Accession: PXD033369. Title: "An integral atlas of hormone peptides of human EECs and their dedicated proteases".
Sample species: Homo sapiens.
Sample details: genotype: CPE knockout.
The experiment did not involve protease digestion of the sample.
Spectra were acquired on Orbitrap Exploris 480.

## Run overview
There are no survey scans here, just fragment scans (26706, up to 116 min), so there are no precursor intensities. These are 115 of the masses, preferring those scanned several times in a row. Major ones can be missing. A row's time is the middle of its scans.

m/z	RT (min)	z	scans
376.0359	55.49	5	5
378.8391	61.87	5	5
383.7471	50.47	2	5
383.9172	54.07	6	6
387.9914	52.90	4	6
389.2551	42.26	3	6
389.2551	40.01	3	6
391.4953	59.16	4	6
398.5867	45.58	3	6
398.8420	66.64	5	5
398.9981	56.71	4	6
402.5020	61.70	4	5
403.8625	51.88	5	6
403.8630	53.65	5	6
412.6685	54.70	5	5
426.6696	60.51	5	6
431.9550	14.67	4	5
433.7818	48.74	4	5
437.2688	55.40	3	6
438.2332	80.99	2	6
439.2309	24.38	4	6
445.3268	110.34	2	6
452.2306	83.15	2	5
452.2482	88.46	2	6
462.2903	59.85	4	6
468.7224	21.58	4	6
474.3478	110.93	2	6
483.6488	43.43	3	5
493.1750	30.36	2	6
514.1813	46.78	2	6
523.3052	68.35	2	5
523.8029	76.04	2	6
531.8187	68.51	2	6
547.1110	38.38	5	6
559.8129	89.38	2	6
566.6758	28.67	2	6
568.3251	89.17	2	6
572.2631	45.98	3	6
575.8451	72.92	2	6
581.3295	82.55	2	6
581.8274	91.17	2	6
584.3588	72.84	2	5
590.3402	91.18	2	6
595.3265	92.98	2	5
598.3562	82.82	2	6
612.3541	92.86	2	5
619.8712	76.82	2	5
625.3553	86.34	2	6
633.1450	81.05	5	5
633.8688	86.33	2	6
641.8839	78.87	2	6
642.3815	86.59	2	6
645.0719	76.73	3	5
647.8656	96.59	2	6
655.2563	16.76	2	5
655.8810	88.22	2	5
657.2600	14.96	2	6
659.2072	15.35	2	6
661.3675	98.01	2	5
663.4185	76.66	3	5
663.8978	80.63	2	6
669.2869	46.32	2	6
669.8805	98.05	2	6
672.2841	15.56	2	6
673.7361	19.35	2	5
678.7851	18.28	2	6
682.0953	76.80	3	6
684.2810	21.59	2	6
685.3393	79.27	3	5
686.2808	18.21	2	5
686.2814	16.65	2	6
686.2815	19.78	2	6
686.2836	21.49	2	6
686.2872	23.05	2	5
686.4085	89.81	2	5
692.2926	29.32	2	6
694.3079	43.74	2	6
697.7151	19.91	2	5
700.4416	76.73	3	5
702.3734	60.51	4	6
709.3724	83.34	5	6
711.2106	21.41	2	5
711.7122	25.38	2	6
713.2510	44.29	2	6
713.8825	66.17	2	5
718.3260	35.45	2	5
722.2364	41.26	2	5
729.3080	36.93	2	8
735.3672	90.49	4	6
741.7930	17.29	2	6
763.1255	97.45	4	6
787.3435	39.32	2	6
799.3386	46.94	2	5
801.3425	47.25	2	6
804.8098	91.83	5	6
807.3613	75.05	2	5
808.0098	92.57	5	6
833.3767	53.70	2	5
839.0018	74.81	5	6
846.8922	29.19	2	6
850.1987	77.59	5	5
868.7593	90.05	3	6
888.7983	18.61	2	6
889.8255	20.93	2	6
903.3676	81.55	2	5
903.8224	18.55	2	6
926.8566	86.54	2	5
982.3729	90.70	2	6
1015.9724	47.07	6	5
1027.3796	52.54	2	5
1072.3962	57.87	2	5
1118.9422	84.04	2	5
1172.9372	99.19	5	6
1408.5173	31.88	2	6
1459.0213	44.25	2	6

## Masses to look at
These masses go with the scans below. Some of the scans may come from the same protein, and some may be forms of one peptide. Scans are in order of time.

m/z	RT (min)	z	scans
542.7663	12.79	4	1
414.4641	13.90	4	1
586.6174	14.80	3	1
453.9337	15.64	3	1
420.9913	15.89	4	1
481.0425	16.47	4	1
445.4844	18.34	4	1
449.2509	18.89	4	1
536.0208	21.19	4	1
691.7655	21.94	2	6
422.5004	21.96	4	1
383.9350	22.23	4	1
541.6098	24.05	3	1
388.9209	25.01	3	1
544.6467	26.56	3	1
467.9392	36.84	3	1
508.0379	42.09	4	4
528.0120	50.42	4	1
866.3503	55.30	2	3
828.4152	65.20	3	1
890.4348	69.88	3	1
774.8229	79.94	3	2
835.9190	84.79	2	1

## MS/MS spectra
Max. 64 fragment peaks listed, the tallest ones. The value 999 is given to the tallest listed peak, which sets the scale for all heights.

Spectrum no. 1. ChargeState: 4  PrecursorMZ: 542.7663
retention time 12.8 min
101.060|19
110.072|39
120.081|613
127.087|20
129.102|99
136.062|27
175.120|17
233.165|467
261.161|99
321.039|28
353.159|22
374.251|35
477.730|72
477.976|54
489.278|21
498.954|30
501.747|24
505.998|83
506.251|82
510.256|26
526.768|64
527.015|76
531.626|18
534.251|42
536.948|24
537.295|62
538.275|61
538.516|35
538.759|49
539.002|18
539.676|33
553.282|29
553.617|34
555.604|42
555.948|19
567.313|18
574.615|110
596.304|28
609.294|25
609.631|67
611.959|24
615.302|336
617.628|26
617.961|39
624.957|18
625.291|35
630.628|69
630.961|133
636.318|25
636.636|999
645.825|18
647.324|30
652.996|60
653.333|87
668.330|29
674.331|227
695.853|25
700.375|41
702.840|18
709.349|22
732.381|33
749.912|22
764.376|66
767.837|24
Annotation: 110.072 is Imm-H, 120.081 is Imm-F, 175.120 is y1, 233.165 is a2, 261.161 is b2, 374.251 is y3, 477.730 is y16^4, 489.278 is y4, 505.998 is y17^4, 506.251 is y17^4+i, 526.768 is precursor-CH4SO^4, 527.015 is precursor-CH4SO^4+i, 538.516 is precursor-NH3^4, 555.604 is y13^3, 574.615 is y14^3, 609.294 is y10-NH3^2, 617.628 is y15^3, 617.961 is y15^3+i, 636.318 is y5, 636.636 is y16^3, 645.825 is b11^2, 674.331 is y17^3, 695.853 is y11^2, 700.375 is y6-CH4SO, 702.840 is b12^2, 764.376 is y6
Interpretation: FLGEGHHRVQENQM[Oxidation]DKAR
Confidence: confident
Lower-ranked matches: nothing close
Protein: Secretogranin-1 (CHGB, P05060)

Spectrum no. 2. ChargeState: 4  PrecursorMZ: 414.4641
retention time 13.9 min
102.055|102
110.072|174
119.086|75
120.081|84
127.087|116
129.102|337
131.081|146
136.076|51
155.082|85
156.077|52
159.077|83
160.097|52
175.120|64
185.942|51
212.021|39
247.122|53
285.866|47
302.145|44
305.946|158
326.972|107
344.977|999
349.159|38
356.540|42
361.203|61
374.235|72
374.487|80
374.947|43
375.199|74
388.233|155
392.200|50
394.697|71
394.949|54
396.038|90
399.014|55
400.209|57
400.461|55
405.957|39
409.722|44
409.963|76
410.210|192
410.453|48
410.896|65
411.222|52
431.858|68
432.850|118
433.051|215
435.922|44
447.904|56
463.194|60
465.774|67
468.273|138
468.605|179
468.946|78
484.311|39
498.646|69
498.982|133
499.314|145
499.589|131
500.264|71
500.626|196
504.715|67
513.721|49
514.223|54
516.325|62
Annotation: 102.055 is Imm-E, 110.072 is Imm-H, 131.081 is a2, 136.076 is Imm-Y, 159.077 is b2, 175.120 is y1, 356.540 is y9^3, 374.947 is y12^4, 375.199 is y12^4+i, 388.233 is y3, 400.209 is y13^4, 400.461 is y13^4+i, 409.963 is precursor-H2O^4, 410.210 is precursor-NH3^4, 410.896 is y10^3, 463.194 is b8^2, 465.774 is y8^2, 499.589 is y12^3, 504.715 is b9-H2O^2, 513.721 is b9^2, 514.223 is b9^2+i, 516.325 is y4
Interpretation: GTHEYHAETIKNVR
Confidence: confident
Lower-ranked matches: nothing close
Protein: Pyruvate kinase PKM (PKM, P14618)

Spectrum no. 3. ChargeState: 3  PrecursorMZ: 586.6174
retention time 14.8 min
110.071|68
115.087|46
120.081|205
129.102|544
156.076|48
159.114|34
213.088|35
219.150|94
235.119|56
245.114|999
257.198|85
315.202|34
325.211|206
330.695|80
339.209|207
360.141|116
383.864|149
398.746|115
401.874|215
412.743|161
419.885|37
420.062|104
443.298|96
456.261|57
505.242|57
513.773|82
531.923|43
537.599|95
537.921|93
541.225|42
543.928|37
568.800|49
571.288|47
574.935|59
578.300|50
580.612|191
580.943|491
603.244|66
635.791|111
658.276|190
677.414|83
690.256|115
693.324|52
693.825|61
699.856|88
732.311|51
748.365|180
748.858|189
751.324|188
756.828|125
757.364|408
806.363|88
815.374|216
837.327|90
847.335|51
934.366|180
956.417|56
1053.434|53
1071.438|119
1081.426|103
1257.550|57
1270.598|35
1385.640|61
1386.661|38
Annotation: 110.071 is Imm-H, 120.081 is Imm-F, 129.102 is b2^2, 213.088 is internal DP, 235.119 is internal PH, 245.114 is y2, 257.198 is b2, 315.202 is internal KSV, 330.695 is b6-NH3^2, 339.209 is b6^2, 360.141 is y3, 412.743 is b7^2, 443.298 is b4, 456.261 is b8^2, 513.773 is b9^2, 541.225 is y9^2, 578.300 is b10^2, 580.612 is precursor-H2O^3, 580.943 is precursor-NH3^3, 658.276 is y11^2, 677.414 is b6, 699.856 is b12^2, 732.311 is y6, 748.365 is b13-H2O^2, 748.858 is b13-NH3^2, 751.324 is y13^2, 757.364 is b13^2, 806.363 is y14-H2O^2, 815.374 is y14^2, 847.335 is y7, 934.366 is y8, 1081.426 is y9, 1270.598 is b11
Interpretation: KKSVPHFSDEDKDPE
Confidence: confident
Lower-ranked matches: nothing close
Protein: Neuroendocrine protein 7B2 (SCG5, P05408)

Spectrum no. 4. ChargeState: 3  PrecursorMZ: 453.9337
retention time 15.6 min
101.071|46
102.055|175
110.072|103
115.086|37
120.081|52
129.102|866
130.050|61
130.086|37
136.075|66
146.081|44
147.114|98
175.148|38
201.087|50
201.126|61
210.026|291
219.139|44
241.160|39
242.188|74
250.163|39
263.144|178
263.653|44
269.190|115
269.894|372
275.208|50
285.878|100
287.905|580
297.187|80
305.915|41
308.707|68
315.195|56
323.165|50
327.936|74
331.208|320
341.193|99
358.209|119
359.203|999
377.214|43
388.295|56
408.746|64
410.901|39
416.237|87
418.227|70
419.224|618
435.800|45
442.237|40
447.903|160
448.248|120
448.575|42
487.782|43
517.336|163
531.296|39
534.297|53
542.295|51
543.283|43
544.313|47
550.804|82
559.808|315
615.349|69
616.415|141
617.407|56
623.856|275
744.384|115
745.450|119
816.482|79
Annotation: 102.055 is Imm-E, 129.102 is y1-H2O, 130.086 is y1-NH3, 147.114 is y1, 242.188 is b2, 250.163 is y4-H2O^2, 263.653 is b6-H2O^2, 275.208 is y2, 308.707 is y5^2, 388.295 is y3, 408.746 is y7^2, 416.237 is y12^3, 487.782 is y9^2, 517.336 is y4, 531.296 is y10^2, 534.297 is b11-H2O^2, 544.313 is b6, 550.804 is y11-H2O^2, 559.808 is y11^2, 615.349 is b7, 623.856 is y12^2, 744.384 is b8, 745.450 is y6, 816.482 is y7
Interpretation: IKGSGTAEVELKK
Confidence: confident
Lower-ranked matches: nothing close
Protein: Pyruvate kinase PKM (PKM, P14618)

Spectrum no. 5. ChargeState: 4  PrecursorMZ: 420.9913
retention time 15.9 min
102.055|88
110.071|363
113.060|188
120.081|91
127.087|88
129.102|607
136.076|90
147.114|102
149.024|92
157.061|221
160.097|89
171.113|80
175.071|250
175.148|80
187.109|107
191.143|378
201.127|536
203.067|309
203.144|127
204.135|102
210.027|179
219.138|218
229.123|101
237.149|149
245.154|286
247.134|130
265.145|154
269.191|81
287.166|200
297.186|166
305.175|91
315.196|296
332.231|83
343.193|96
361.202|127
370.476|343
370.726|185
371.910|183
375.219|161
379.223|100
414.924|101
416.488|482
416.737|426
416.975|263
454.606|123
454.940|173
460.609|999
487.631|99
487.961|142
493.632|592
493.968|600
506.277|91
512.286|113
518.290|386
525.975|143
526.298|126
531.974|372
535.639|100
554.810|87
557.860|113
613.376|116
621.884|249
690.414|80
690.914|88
Annotation: 102.055 is Imm-E, 110.071 is Imm-H, 129.102 is y1-H2O, 147.114 is y1, 171.113 is internal LG, 175.071 is a2, 187.109 is y2-NH3, 203.067 is b2, 204.135 is y2, 332.231 is y3, 370.476 is y13^4, 370.726 is y13^4+i, 371.910 is y10^3, 414.924 is y11^3, 416.488 is precursor-H2O^4, 416.737 is precursor-NH3^4, 460.609 is y12^3, 493.632 is y13^3, 493.968 is y13^3+i, 512.286 is b14^3, 518.290 is y5, 531.974 is y14^3, 613.376 is y6-H2O, 621.884 is y11^2, 690.414 is y12^2, 690.914 is y12^2+i
Interpretation: SDVHEVRKVLGEKGK
Confidence: confident
Lower-ranked matches: nothing close
Protein: Pyruvate kinase PKM (PKM, P14618)

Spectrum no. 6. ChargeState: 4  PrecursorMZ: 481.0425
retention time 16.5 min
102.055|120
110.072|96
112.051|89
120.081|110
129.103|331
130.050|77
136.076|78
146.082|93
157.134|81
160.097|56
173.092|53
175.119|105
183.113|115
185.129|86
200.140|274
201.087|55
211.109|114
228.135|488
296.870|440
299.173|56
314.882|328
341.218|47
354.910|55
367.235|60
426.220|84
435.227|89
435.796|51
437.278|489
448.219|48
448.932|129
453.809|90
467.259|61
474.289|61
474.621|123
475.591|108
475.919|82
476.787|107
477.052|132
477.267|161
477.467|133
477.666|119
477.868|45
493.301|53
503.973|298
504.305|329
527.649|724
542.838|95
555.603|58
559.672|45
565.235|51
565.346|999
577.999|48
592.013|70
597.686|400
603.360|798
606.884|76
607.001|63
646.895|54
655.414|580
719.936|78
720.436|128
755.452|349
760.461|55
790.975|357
Annotation: 102.055 is Imm-E, 157.134 is internal LA-CO, 173.092 is internal AE-CO, 175.119 is y1, 185.129 is internal LA, 200.140 is a2, 201.087 is internal AE, 211.109 is b2-NH3, 228.135 is b2, 299.173 is internal NLA, 341.218 is b3, 437.278 is y12^3, 476.787 is precursor-NH3^4, 493.301 is y9^2, 503.973 is y14^3, 504.305 is y14^3+i, 527.649 is y15^3, 542.838 is y10^2, 565.346 is y16^3, 603.360 is y17^3, 606.884 is y11^2, 646.895 is y12-NH3^2, 655.414 is y12^2, 719.936 is y13^2, 720.436 is y13^2+i, 755.452 is y14^2, 790.975 is y15^2
Interpretation: INLAAEPKVNRGKAGVKR
Confidence: confident
Lower-ranked matches: nothing close
Protein: Heterogeneous nuclear ribonucleoproteins C1/C2 (HNRNPC, P07910)

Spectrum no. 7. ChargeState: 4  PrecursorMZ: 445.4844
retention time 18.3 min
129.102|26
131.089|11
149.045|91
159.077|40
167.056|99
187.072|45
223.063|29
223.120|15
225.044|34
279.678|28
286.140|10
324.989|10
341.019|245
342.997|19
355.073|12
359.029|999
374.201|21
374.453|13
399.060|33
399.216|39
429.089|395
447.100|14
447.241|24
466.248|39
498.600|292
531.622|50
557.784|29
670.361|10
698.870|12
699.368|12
Annotation: 159.077 is a2, 187.072 is b2, 279.678 is y5^2, 286.140 is b3, 374.201 is y15^4, 374.453 is y15^4+i, 447.241 is y13^3, 466.248 is y14^3, 498.600 is y15^3, 531.622 is y16^3, 557.784 is y11^2, 670.361 is y13^2, 698.870 is y14^2, 699.368 is y14^2+i
Interpretation: DAVPGPKDGSAPEVRGAR
Confidence: fairly confident
Lower-ranked matches: nothing close
Protein: Neurosecretory protein VGF (VGF, O15240)

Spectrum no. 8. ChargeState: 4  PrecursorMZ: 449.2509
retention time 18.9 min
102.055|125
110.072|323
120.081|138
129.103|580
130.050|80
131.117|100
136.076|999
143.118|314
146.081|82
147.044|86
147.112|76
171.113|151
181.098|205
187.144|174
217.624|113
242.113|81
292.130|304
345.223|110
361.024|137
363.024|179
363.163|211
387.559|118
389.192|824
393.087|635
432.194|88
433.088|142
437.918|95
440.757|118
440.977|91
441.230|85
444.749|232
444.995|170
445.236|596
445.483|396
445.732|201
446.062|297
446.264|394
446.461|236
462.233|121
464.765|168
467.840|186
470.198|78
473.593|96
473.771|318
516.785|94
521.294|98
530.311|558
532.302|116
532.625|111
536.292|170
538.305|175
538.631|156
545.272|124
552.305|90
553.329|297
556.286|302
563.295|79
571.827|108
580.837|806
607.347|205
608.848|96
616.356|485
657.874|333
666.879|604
Annotation: 102.055 is Imm-E, 129.103 is y1-H2O, 136.076 is Imm-Y, 147.112 is y1, 292.130 is b2, 363.163 is b3, 387.559 is y9^3, 444.749 is precursor-H2O^4, 444.995 is precursor-NH3^4, 462.233 is b4, 464.765 is y7-H2O^2, 473.771 is y7^2, 530.311 is y8^2, 545.272 is b5-H2O, 571.827 is y9-H2O^2, 580.837 is y9^2, 607.347 is y10-H2O^2, 616.356 is y10^2, 657.874 is y11-H2O^2, 666.879 is y11^2
Interpretation: YQAVTATLEEKRKEK
Confidence: confident
Lower-ranked matches: nothing close
Protein: Large ribosomal subunit protein uL13 (RPL13A, P40429) (or a close relative)

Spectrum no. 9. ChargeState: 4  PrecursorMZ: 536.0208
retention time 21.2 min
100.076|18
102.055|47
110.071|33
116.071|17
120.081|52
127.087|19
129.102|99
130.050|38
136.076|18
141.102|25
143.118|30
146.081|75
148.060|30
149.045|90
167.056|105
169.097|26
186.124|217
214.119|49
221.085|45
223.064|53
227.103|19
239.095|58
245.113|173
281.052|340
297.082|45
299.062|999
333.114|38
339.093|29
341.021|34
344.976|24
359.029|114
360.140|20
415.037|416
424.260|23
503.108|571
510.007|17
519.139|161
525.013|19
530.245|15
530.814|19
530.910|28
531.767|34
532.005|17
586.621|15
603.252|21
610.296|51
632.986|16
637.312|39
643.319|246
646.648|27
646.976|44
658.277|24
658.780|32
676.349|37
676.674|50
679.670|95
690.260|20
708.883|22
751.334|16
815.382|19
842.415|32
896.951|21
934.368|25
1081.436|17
Compared with scan 3, the neutral mass is about 383.22 Da heavier. The peaks in common include scan 3's y2, y3, y8, y9, y11^2, y13^2 and y14^2. Shifted by that mass, divided by the ion's charge: that scan's b6^2 to 530.814 (b10^2 here).
Annotation: 102.055 is Imm-E, 110.071 is Imm-H, 120.081 is Imm-F, 130.050 is y1-H2O, 148.060 is y1, 186.124 is a2, 214.119 is b2, 227.103 is y2-H2O, 245.113 is y2, 360.140 is y3, 530.814 is b10^2, 531.767 is precursor-NH3^4, 586.621 is y15^3, 610.296 is y16^3, 632.986 is b17^3, 643.319 is y17^3, 658.277 is y11^2, 658.780 is y11^2+i, 676.349 is y18^3, 751.334 is y13^2, 815.382 is y14^2, 934.368 is y8, 1081.436 is y9
Interpretation: NVVAKKSVPHFSDEDKDPE
Confidence: confident
Lower-ranked matches: nothing close
Protein: Neuroendocrine protein 7B2 (SCG5, P05408)

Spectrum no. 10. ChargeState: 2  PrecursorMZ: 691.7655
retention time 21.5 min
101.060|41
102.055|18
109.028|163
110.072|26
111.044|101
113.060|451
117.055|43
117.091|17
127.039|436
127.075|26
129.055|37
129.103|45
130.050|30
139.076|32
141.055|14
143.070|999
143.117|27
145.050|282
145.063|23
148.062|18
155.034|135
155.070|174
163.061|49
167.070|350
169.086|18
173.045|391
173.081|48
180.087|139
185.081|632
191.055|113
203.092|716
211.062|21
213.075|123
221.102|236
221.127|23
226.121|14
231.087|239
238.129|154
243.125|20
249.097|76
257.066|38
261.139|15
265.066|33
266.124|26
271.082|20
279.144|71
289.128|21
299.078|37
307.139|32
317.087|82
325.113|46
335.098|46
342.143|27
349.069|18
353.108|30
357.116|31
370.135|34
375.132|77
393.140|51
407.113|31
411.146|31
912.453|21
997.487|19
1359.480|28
Annotation: no ion series assigned
Interpretation: unassigned

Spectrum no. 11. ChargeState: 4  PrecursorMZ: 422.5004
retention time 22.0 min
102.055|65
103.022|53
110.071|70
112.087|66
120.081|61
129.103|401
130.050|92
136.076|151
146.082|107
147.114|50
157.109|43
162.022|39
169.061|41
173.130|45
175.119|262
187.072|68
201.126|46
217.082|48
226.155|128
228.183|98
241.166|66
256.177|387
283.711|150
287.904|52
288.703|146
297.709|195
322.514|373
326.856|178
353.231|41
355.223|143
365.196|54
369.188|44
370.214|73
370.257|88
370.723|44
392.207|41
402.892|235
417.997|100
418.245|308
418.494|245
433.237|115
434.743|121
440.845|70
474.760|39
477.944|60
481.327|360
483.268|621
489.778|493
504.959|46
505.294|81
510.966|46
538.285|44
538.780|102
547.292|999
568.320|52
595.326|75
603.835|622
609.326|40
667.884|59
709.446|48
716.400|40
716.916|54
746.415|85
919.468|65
Annotation: 112.087 is Imm-R-NH3, 120.081 is b2-NH3^2, 136.076 is Imm-Y, 157.109 is y1-H2O, 175.119 is y1, 226.155 is internal PK, 228.183 is a2, 241.166 is b4^2, 256.177 is b2, 288.703 is b5-H2O^2, 297.709 is b5^2, 326.856 is y7^3, 353.231 is b3, 355.223 is b6^2, 365.196 is y8^3, 369.188 is y5^2, 402.892 is y9^3, 417.997 is precursor-H2O^4, 418.245 is precursor-NH3^4, 418.494 is precursor-NH3^4+i, 433.237 is y6^2, 477.944 is y11^3, 481.327 is b4, 489.778 is y7^2, 504.959 is b12^3, 505.294 is b12^3+i, 510.966 is y12^3, 538.285 is y8-H2O^2, 538.780 is y8-NH3^2, 547.292 is y8^2, 595.326 is y9-NH3^2, 603.835 is y9^2, 667.884 is y10^2, 709.446 is b6, 716.400 is y11^2
Interpretation: RVPKLDLKRQYDR
Confidence: confident
Lower-ranked matches: nothing close
Protein: Secretogranin-1 (CHGB, P05060)

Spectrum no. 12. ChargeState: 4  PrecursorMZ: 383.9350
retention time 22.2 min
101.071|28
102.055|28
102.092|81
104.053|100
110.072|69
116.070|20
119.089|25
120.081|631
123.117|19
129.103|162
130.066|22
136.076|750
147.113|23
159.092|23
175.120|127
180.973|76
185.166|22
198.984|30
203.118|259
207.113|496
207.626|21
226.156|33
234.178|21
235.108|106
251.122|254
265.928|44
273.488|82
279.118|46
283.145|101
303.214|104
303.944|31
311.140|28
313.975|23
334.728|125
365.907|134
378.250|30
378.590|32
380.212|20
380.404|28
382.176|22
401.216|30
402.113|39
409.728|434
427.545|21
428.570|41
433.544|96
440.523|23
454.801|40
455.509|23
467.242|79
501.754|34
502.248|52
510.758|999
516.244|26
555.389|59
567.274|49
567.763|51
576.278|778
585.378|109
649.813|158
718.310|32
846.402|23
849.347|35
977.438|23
Annotation: 102.055 is Imm-E, 104.053 is Imm-M, 120.081 is Imm-F, 136.076 is Imm-Y, 175.120 is y1, 207.113 is a2, 207.626 is y3-H2O^2, 235.108 is b2, 251.122 is internal FM-CO, 273.488 is y6^3, 279.118 is internal FM, 283.145 is internal YF-CO, 303.214 is y2, 311.140 is internal YF, 382.176 is b3, 401.216 is y6-NH3^2, 409.728 is y6^2, 433.544 is y10^3, 467.242 is y7^2, 501.754 is y8-H2O^2, 502.248 is y8-NH3^2, 510.758 is y8^2, 516.244 is internal TREE, 567.274 is y9-H2O^2, 567.763 is y9-NH3^2, 576.278 is y9^2, 649.813 is y10^2
Interpretation: AYFMSDTREEKR
Confidence: confident
Lower-ranked matches: nothing close
Protein: Secretogranin-1 (CHGB, P05060)

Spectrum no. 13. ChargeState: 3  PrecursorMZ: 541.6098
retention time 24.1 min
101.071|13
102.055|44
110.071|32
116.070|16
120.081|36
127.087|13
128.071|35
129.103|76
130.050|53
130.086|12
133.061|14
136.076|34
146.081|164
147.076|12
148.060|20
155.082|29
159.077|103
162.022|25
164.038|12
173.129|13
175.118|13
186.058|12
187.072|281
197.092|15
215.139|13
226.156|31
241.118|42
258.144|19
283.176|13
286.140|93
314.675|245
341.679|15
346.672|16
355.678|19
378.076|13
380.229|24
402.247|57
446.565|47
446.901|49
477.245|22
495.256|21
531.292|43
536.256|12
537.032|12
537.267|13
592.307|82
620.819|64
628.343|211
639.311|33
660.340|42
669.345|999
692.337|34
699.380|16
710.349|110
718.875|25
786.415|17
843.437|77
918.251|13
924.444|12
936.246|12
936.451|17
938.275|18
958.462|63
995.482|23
Compared with scan 7, this peptide measures about 156.10 Da lighter. Recurring here: that scan's b2 and b3. Moved by the same mass, divided by the ion's charge: that scan's y13^2 to 592.307 (y12^2 here), y14^2 to 620.819 (y13^2 here), y15^3 to 446.565 (y14^3 here).
Annotation: 102.055 is Imm-E, 127.087 is internal PG-CO, 147.076 is y2, 155.082 is internal PG, 159.077 is a2, 187.072 is b2, 226.156 is internal PK, 258.144 is a3, 283.176 is internal GPK, 286.140 is b3, 314.675 is y6^2, 341.679 is y7-NH3^2, 380.229 is internal PGPK, 402.247 is y4, 446.565 is y14^3, 446.901 is y14^3+i, 495.256 is internal PGPKD, 531.292 is y5, 537.267 is b6, 592.307 is y12^2, 620.819 is y13^2, 628.343 is y6, 660.340 is y14-H2O^2, 669.345 is y14^2, 699.380 is y7, 718.875 is y15^2, 786.415 is y8, 843.437 is y9, 924.444 is b10, 958.462 is y10, 995.482 is b11
Interpretation: DAVPGPKDGSAPEVRGA
Confidence: confident
Lower-ranked matches: nothing close
Protein: Neurosecretory protein VGF (VGF, O15240)

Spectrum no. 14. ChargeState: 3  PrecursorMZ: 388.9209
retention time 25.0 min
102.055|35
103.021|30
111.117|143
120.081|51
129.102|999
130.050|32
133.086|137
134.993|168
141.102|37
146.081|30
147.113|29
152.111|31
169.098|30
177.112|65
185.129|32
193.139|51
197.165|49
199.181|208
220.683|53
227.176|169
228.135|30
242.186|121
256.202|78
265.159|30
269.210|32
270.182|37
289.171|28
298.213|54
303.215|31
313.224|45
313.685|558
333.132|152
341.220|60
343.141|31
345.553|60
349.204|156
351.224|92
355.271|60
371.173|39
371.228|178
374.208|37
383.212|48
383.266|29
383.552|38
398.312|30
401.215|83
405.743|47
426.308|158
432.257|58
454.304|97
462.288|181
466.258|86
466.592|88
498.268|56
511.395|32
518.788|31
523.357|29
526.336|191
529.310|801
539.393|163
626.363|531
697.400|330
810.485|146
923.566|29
Annotation: 102.055 is Imm-E, 129.102 is y1-H2O, 141.102 is internal AP-CO, 147.113 is y1, 152.111 is y2^2, 169.098 is internal AP, 185.129 is internal IA, 199.181 is internal II-CO, 227.176 is internal II, 242.186 is b2, 265.159 is y4^2, 298.213 is internal IIA, 303.215 is y2, 313.685 is y5^2, 349.204 is y6^2, 351.224 is y9^3, 355.271 is b3, 405.743 is y7^2, 426.308 is internal KIIA, 432.257 is y3, 462.288 is y8^2, 511.395 is a5, 526.336 is y9^2, 529.310 is y4, 539.393 is b5, 626.363 is y5, 697.400 is y6, 810.485 is y7, 923.566 is y8
Interpretation: IKIIAPPERK
Confidence: fairly confident
Lower-ranked matches: nothing close

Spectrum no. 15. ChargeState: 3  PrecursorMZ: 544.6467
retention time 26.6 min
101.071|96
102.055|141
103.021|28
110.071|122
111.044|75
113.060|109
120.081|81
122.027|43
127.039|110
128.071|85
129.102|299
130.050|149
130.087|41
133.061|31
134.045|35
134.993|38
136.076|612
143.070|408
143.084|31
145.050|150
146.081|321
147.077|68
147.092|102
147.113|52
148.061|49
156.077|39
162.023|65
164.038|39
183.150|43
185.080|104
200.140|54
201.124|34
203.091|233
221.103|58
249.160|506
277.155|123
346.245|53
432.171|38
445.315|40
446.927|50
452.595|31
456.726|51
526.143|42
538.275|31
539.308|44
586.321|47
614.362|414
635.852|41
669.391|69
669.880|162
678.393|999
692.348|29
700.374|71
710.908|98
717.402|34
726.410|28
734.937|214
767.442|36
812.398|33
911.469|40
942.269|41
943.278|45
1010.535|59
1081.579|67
Annotation: 101.071 is Imm-Q, 129.102 is y1-H2O, 130.087 is y1-NH3, 136.076 is Imm-Y, 147.113 is y1, 200.140 is internal AK, 249.160 is a2, 277.155 is b2, 346.245 is y3, 445.315 is y4, 452.595 is y12^3, 614.362 is y11^2, 669.391 is y12-H2O^2, 669.880 is y12-NH3^2, 678.393 is y12^2, 734.937 is y13^2
Interpretation: YLQGQRLDNVVAKK
Confidence: fairly confident
Lower-ranked matches: nothing close
Protein: Neuroendocrine protein 7B2 (SCG5, P05408)

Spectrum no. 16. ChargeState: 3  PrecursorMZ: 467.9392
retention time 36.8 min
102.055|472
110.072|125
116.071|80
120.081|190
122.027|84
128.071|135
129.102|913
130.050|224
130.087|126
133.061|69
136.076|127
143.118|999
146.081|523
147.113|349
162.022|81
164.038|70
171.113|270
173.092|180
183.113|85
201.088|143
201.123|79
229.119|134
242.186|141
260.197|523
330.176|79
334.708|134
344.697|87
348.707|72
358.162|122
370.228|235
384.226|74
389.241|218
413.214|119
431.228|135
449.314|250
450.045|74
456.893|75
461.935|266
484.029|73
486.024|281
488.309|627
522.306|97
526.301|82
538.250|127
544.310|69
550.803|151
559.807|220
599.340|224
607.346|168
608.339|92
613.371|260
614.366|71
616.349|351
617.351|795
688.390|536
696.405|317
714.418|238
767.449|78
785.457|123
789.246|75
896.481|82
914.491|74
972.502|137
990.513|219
Annotation: 102.055 is Imm-E, 129.102 is y1-H2O, 130.087 is y1-NH3, 143.118 is a2, 147.113 is y1, 171.113 is b2, 173.092 is internal TA, 201.088 is internal AE, 201.123 is internal EV-CO, 229.119 is internal EV, 242.186 is y2-H2O, 260.197 is y2, 330.176 is internal KGSG, 344.697 is y6^2, 348.707 is b8-H2O^2, 358.162 is internal EVE, 384.226 is b9-H2O^2, 389.241 is y3, 461.935 is precursor-H2O^3, 488.309 is y4, 550.803 is y11-H2O^2, 559.807 is y11^2, 599.340 is y5-H2O, 607.346 is y12-H2O^2, 613.371 is b7, 616.349 is y12^2, 617.351 is y5, 688.390 is y6, 696.405 is b8-H2O, 714.418 is b8, 767.449 is b9-H2O, 785.457 is b9, 896.481 is b10-H2O, 914.491 is b10, 972.502 is y10-H2O, 990.513 is y10
Interpretation: GLIKGSGTAEVELK
Confidence: confident
Lower-ranked matches: nothing close
Protein: Pyruvate kinase PKM (PKM, P14618)

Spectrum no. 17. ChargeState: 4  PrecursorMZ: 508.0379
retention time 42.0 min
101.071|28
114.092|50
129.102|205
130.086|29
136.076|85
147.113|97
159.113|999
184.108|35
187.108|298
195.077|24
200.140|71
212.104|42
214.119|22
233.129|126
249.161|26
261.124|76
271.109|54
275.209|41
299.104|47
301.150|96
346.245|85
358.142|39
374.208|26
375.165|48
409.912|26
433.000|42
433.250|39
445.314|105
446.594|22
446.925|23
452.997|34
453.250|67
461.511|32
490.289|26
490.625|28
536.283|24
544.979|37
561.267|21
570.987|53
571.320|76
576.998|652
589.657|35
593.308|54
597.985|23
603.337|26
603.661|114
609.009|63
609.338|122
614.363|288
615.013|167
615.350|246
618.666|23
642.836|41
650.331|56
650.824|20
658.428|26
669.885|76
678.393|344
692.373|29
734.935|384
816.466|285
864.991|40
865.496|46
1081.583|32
Relative to scan 15, the neutral mass is about 397.20 Da heavier. Recurring here: scan 15's y1, y3, y4, y11^2, y12^2 and y13^2.
Annotation: 101.071 is Imm-Q, 129.102 is y1-H2O, 130.086 is y1-NH3, 136.076 is Imm-Y, 147.113 is y1, 159.113 is a2, 184.108 is internal NP-CO, 187.108 is b2, 200.140 is internal AK, 212.104 is internal NP, 214.119 is internal VN, 233.129 is internal PY-CO, 261.124 is internal PY, 275.209 is y2, 301.150 is b3, 346.245 is y3, 374.208 is internal PYL, 375.165 is internal NPY, 409.912 is y11^3, 433.000 is y15^4, 433.250 is y15^4+i, 445.314 is y4, 461.511 is y16^4, 490.289 is y13^3, 490.625 is y13^3+i, 561.267 is b5, 576.998 is y15^3, 614.363 is y11^2, 615.013 is y16^3, 615.350 is y16^3+i, 658.428 is y6, 669.885 is y12-NH3^2, 678.393 is y12^2, 734.935 is y13^2, 816.466 is y14^2, 864.991 is y15^2, 865.496 is y15^2+i
Interpretation: SVNPYLQGQRLDNVVAKK
Confidence: confident
Lower-ranked matches: nothing close
Protein: Neuroendocrine protein 7B2 (SCG5, P05408)

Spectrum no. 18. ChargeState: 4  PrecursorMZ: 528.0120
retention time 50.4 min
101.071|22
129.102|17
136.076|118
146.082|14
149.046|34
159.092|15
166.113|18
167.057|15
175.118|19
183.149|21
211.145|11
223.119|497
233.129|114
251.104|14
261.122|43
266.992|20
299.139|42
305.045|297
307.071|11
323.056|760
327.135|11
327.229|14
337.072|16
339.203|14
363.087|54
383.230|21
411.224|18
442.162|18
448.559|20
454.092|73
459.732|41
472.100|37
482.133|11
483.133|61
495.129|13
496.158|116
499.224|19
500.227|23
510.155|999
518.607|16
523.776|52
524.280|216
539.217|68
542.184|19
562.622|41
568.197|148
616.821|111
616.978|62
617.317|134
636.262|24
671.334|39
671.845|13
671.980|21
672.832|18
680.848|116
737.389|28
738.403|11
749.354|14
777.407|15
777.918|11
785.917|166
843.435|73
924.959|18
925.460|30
Annotation: 101.071 is Imm-Q, 136.076 is Imm-Y, 159.092 is Imm-W, 166.113 is y2^2, 175.118 is y1, 233.129 is a2, 261.122 is b2, 339.203 is internal PLQ, 442.162 is internal YYD, 459.732 is y7^2, 523.776 is y8^2, 524.280 is y12^3, 539.217 is b4, 562.622 is y13^3, 616.821 is y9^2, 616.978 is y14^3, 617.317 is y14^3+i, 636.262 is b5, 671.334 is y15^3, 671.845 is y10-H2O^2, 680.848 is y10^2, 737.389 is y11^2, 749.354 is b6, 777.407 is y12-NH3^2, 785.917 is y12^2, 843.435 is y13^2, 924.959 is y14^2, 925.460 is y14^2+i
Interpretation: PYYDPLQWKSSHFERR
Confidence: confident
Lower-ranked matches: nothing close
Protein: Secretogranin-1 (CHGB, P05060)

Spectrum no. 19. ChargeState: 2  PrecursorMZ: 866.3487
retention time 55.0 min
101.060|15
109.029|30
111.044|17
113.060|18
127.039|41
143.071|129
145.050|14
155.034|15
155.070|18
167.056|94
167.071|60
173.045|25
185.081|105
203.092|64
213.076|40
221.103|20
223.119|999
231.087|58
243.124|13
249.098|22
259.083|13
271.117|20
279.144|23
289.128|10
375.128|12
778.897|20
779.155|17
Annotation: no ion series assigned
Interpretation: no reliable match

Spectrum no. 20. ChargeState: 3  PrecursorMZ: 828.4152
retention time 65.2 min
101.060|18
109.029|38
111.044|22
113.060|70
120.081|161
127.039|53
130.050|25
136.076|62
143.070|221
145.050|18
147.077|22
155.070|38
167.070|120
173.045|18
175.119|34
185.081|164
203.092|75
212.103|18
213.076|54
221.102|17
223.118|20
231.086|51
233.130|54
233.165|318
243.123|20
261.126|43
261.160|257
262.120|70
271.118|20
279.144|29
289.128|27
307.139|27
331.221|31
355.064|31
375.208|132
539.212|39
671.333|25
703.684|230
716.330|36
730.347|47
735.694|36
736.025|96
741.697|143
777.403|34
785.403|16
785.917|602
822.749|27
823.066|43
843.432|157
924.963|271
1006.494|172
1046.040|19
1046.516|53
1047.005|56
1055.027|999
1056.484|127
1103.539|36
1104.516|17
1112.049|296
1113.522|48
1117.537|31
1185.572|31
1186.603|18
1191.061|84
Against scan 18, this peptide measures about 374.20 Da heavier. The peaks in common include scan 18's y1, y12^2, y13^2 and y14^2. Shifted by that mass, divided by the ion's charge: scan 18's y14^3 to 741.697 (y17^3 here).
Annotation: 120.081 is Imm-F, 136.076 is Imm-Y, 175.119 is y1, 212.103 is internal NP, 233.130 is internal PY-CO, 233.165 is a2, 261.126 is internal PY, 261.160 is b2, 262.120 is internal FN, 331.221 is y2, 375.208 is b3, 539.212 is internal PYYD, 703.684 is y16^3, 741.697 is y17^3, 777.403 is y12-NH3^2, 785.917 is y12^2, 822.749 is precursor-NH3^3, 843.432 is y13^2, 924.963 is y14^2, 1006.494 is y15^2, 1046.516 is y16-NH3^2, 1055.027 is y16^2, 1103.539 is y17-NH3^2, 1112.049 is y17^2, 1185.572 is y18^2
Interpretation: LFNPYYDPLQWKSSHFERR
Confidence: confident
Lower-ranked matches: nothing close
Protein: Secretogranin-1 (CHGB, P05060)

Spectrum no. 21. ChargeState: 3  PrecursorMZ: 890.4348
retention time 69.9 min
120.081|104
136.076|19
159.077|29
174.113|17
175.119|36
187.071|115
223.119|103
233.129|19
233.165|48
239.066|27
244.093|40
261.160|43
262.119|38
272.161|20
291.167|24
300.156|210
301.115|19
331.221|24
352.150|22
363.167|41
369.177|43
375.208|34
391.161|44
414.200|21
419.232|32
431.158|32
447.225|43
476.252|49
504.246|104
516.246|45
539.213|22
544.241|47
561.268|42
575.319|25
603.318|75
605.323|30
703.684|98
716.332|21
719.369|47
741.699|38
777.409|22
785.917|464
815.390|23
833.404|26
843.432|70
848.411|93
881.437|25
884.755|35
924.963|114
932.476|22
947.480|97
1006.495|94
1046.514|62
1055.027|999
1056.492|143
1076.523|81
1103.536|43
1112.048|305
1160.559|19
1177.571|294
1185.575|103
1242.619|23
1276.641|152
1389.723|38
Against scan 20, the neutral mass is about 186.06 Da heavier. Recurring here: scan 20's y2, y12^2, y13^2, y14^2, y15^2, y16^2, y17^2 and y18^2. Moved by the same mass: scan 20's b2 to 447.225 (b4 here), b3 to 561.268 (b5 here).
Annotation: 120.081 is Imm-F, 136.076 is Imm-Y, 159.077 is a2, 175.119 is y1, 187.071 is b2, 233.165 is internal LF-CO, 261.160 is internal LF, 262.119 is internal FN, 272.161 is a3, 300.156 is b3, 331.221 is y2, 419.232 is a4, 447.225 is b4, 504.246 is internal ELFN, 539.213 is internal PYYD, 544.241 is b5-NH3, 561.268 is b5, 777.409 is y12-NH3^2, 785.917 is y12^2, 843.432 is y13^2, 884.755 is precursor-NH3^3, 924.963 is y14^2, 1006.495 is y15^2, 1046.514 is y16-NH3^2, 1055.027 is y16^2, 1103.536 is y17-NH3^2, 1112.048 is y17^2, 1185.575 is y18^2
Interpretation: GELFNPYYDPLQWKSSHFERR
Confidence: confident
Lower-ranked matches: nothing close
Protein: Secretogranin-1 (CHGB, P05060)

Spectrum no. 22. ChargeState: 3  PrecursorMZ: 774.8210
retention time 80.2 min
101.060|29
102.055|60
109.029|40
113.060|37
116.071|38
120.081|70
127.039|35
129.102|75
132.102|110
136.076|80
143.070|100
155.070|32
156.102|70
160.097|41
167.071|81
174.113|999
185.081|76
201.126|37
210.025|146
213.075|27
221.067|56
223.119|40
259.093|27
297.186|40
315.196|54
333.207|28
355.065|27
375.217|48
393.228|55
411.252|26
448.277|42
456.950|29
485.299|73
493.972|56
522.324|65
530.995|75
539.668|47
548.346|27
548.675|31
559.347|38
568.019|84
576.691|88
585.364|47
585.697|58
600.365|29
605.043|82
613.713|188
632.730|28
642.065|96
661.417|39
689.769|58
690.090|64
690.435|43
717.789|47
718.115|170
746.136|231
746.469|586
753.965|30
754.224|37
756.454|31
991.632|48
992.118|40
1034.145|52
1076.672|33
Annotation: no ion series assigned
Interpretation: not identified

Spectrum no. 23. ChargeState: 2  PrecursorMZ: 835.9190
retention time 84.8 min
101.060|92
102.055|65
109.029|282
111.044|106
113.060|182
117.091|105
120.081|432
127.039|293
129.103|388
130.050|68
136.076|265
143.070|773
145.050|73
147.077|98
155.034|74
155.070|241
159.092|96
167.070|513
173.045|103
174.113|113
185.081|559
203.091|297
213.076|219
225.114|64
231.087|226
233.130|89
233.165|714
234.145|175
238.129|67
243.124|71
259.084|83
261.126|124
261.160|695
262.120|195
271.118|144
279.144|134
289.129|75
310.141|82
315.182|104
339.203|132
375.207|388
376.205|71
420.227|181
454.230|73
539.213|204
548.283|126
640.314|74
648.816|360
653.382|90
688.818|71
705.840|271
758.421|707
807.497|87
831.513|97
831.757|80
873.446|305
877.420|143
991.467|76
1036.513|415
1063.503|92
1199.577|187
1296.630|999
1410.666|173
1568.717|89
Against scan 20, this peptide measures about 812.40 Da lighter. The peaks in common include scan 20's b2 and b3. Moved by the same mass, divided by the ion's charge: scan 20's y16^2 to 648.816 (y10^2 here), y17^2 to 705.840 (y11^2 here).
Annotation: 120.081 is Imm-F, 136.076 is Imm-Y, 159.092 is Imm-W, 233.130 is internal PY-CO, 233.165 is a2, 234.145 is y2, 261.126 is internal PY, 261.160 is b2, 262.120 is internal FN, 315.182 is internal WK, 339.203 is internal PLQ, 375.207 is b3, 420.227 is y3, 454.230 is internal DPLQ, 539.213 is internal PYYD, 548.283 is y4, 640.314 is y10-NH3^2, 648.816 is y10^2, 653.382 is internal PLQWK, 705.840 is y11^2, 758.421 is y6, 873.446 is y7, 1036.513 is y8, 1199.577 is y9, 1296.630 is y10, 1410.666 is y11
Interpretation: LFNPYYDPLQWKS
Confidence: confident
Lower-ranked matches: nothing close
Protein: Secretogranin-1 (CHGB, P05060)

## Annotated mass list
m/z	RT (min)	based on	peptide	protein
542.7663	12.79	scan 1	FLGEGHHRVQENQM[Oxidation]DKAR	CHGB
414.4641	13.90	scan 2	GTHEYHAETIKNVR	PKM
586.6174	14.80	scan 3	KKSVPHFSDEDKDPE	SCG5
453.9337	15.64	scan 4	IKGSGTAEVELKK	PKM
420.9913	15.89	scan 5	SDVHEVRKVLGEKGK	PKM
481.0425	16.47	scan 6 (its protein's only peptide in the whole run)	INLAAEPKVNRGKAGVKR	HNRNPC (rests on one peptide)
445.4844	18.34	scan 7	DAVPGPKDGSAPEVRGAR	VGF
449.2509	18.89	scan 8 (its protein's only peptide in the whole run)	YQAVTATLEEKRKEK	RPL13A (or a close relative) (rests on one peptide)
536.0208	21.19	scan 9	NVVAKKSVPHFSDEDKDPE	SCG5
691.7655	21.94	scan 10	unassigned	-
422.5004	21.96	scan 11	RVPKLDLKRQYDR	CHGB
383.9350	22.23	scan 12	AYFMSDTREEKR	CHGB
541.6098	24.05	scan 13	DAVPGPKDGSAPEVRGA	VGF
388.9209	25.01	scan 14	IKIIAPPERK	-
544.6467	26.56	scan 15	YLQGQRLDNVVAKK	SCG5
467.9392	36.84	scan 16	GLIKGSGTAEVELK	PKM
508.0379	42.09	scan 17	SVNPYLQGQRLDNVVAKK	SCG5
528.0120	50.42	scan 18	PYYDPLQWKSSHFERR	CHGB
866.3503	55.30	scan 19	unassigned	-
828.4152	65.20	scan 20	LFNPYYDPLQWKSSHFERR	CHGB
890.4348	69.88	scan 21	GELFNPYYDPLQWKSSHFERR	CHGB
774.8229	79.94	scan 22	unassigned	-
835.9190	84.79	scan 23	LFNPYYDPLQWKS	CHGB

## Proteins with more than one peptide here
- Scans 1, 11, 12, 18, 20, 21 and 23: 7 peptides of Secretogranin-1 (CHGB, P05060). These scans cover residues 428-457, 519-539 and 591-603 of its 677 residues.
- Scans 2, 4, 5 and 16: 4 peptides of Pyruvate kinase PKM (PKM, P14618). These scans cover residues 79-92, 122-136 and 249-263 of its 531 residues.
- Scans 3, 9, 15 and 17: 4 peptides of Neuroendocrine protein 7B2 (SCG5, P05408). These scans cover residues 182-212 of its 212 residues.
- Scans 7 and 13: 2 peptides of Neurosecretory protein VGF (VGF, O15240). These scans cover residues 46-63 of its 615 residues.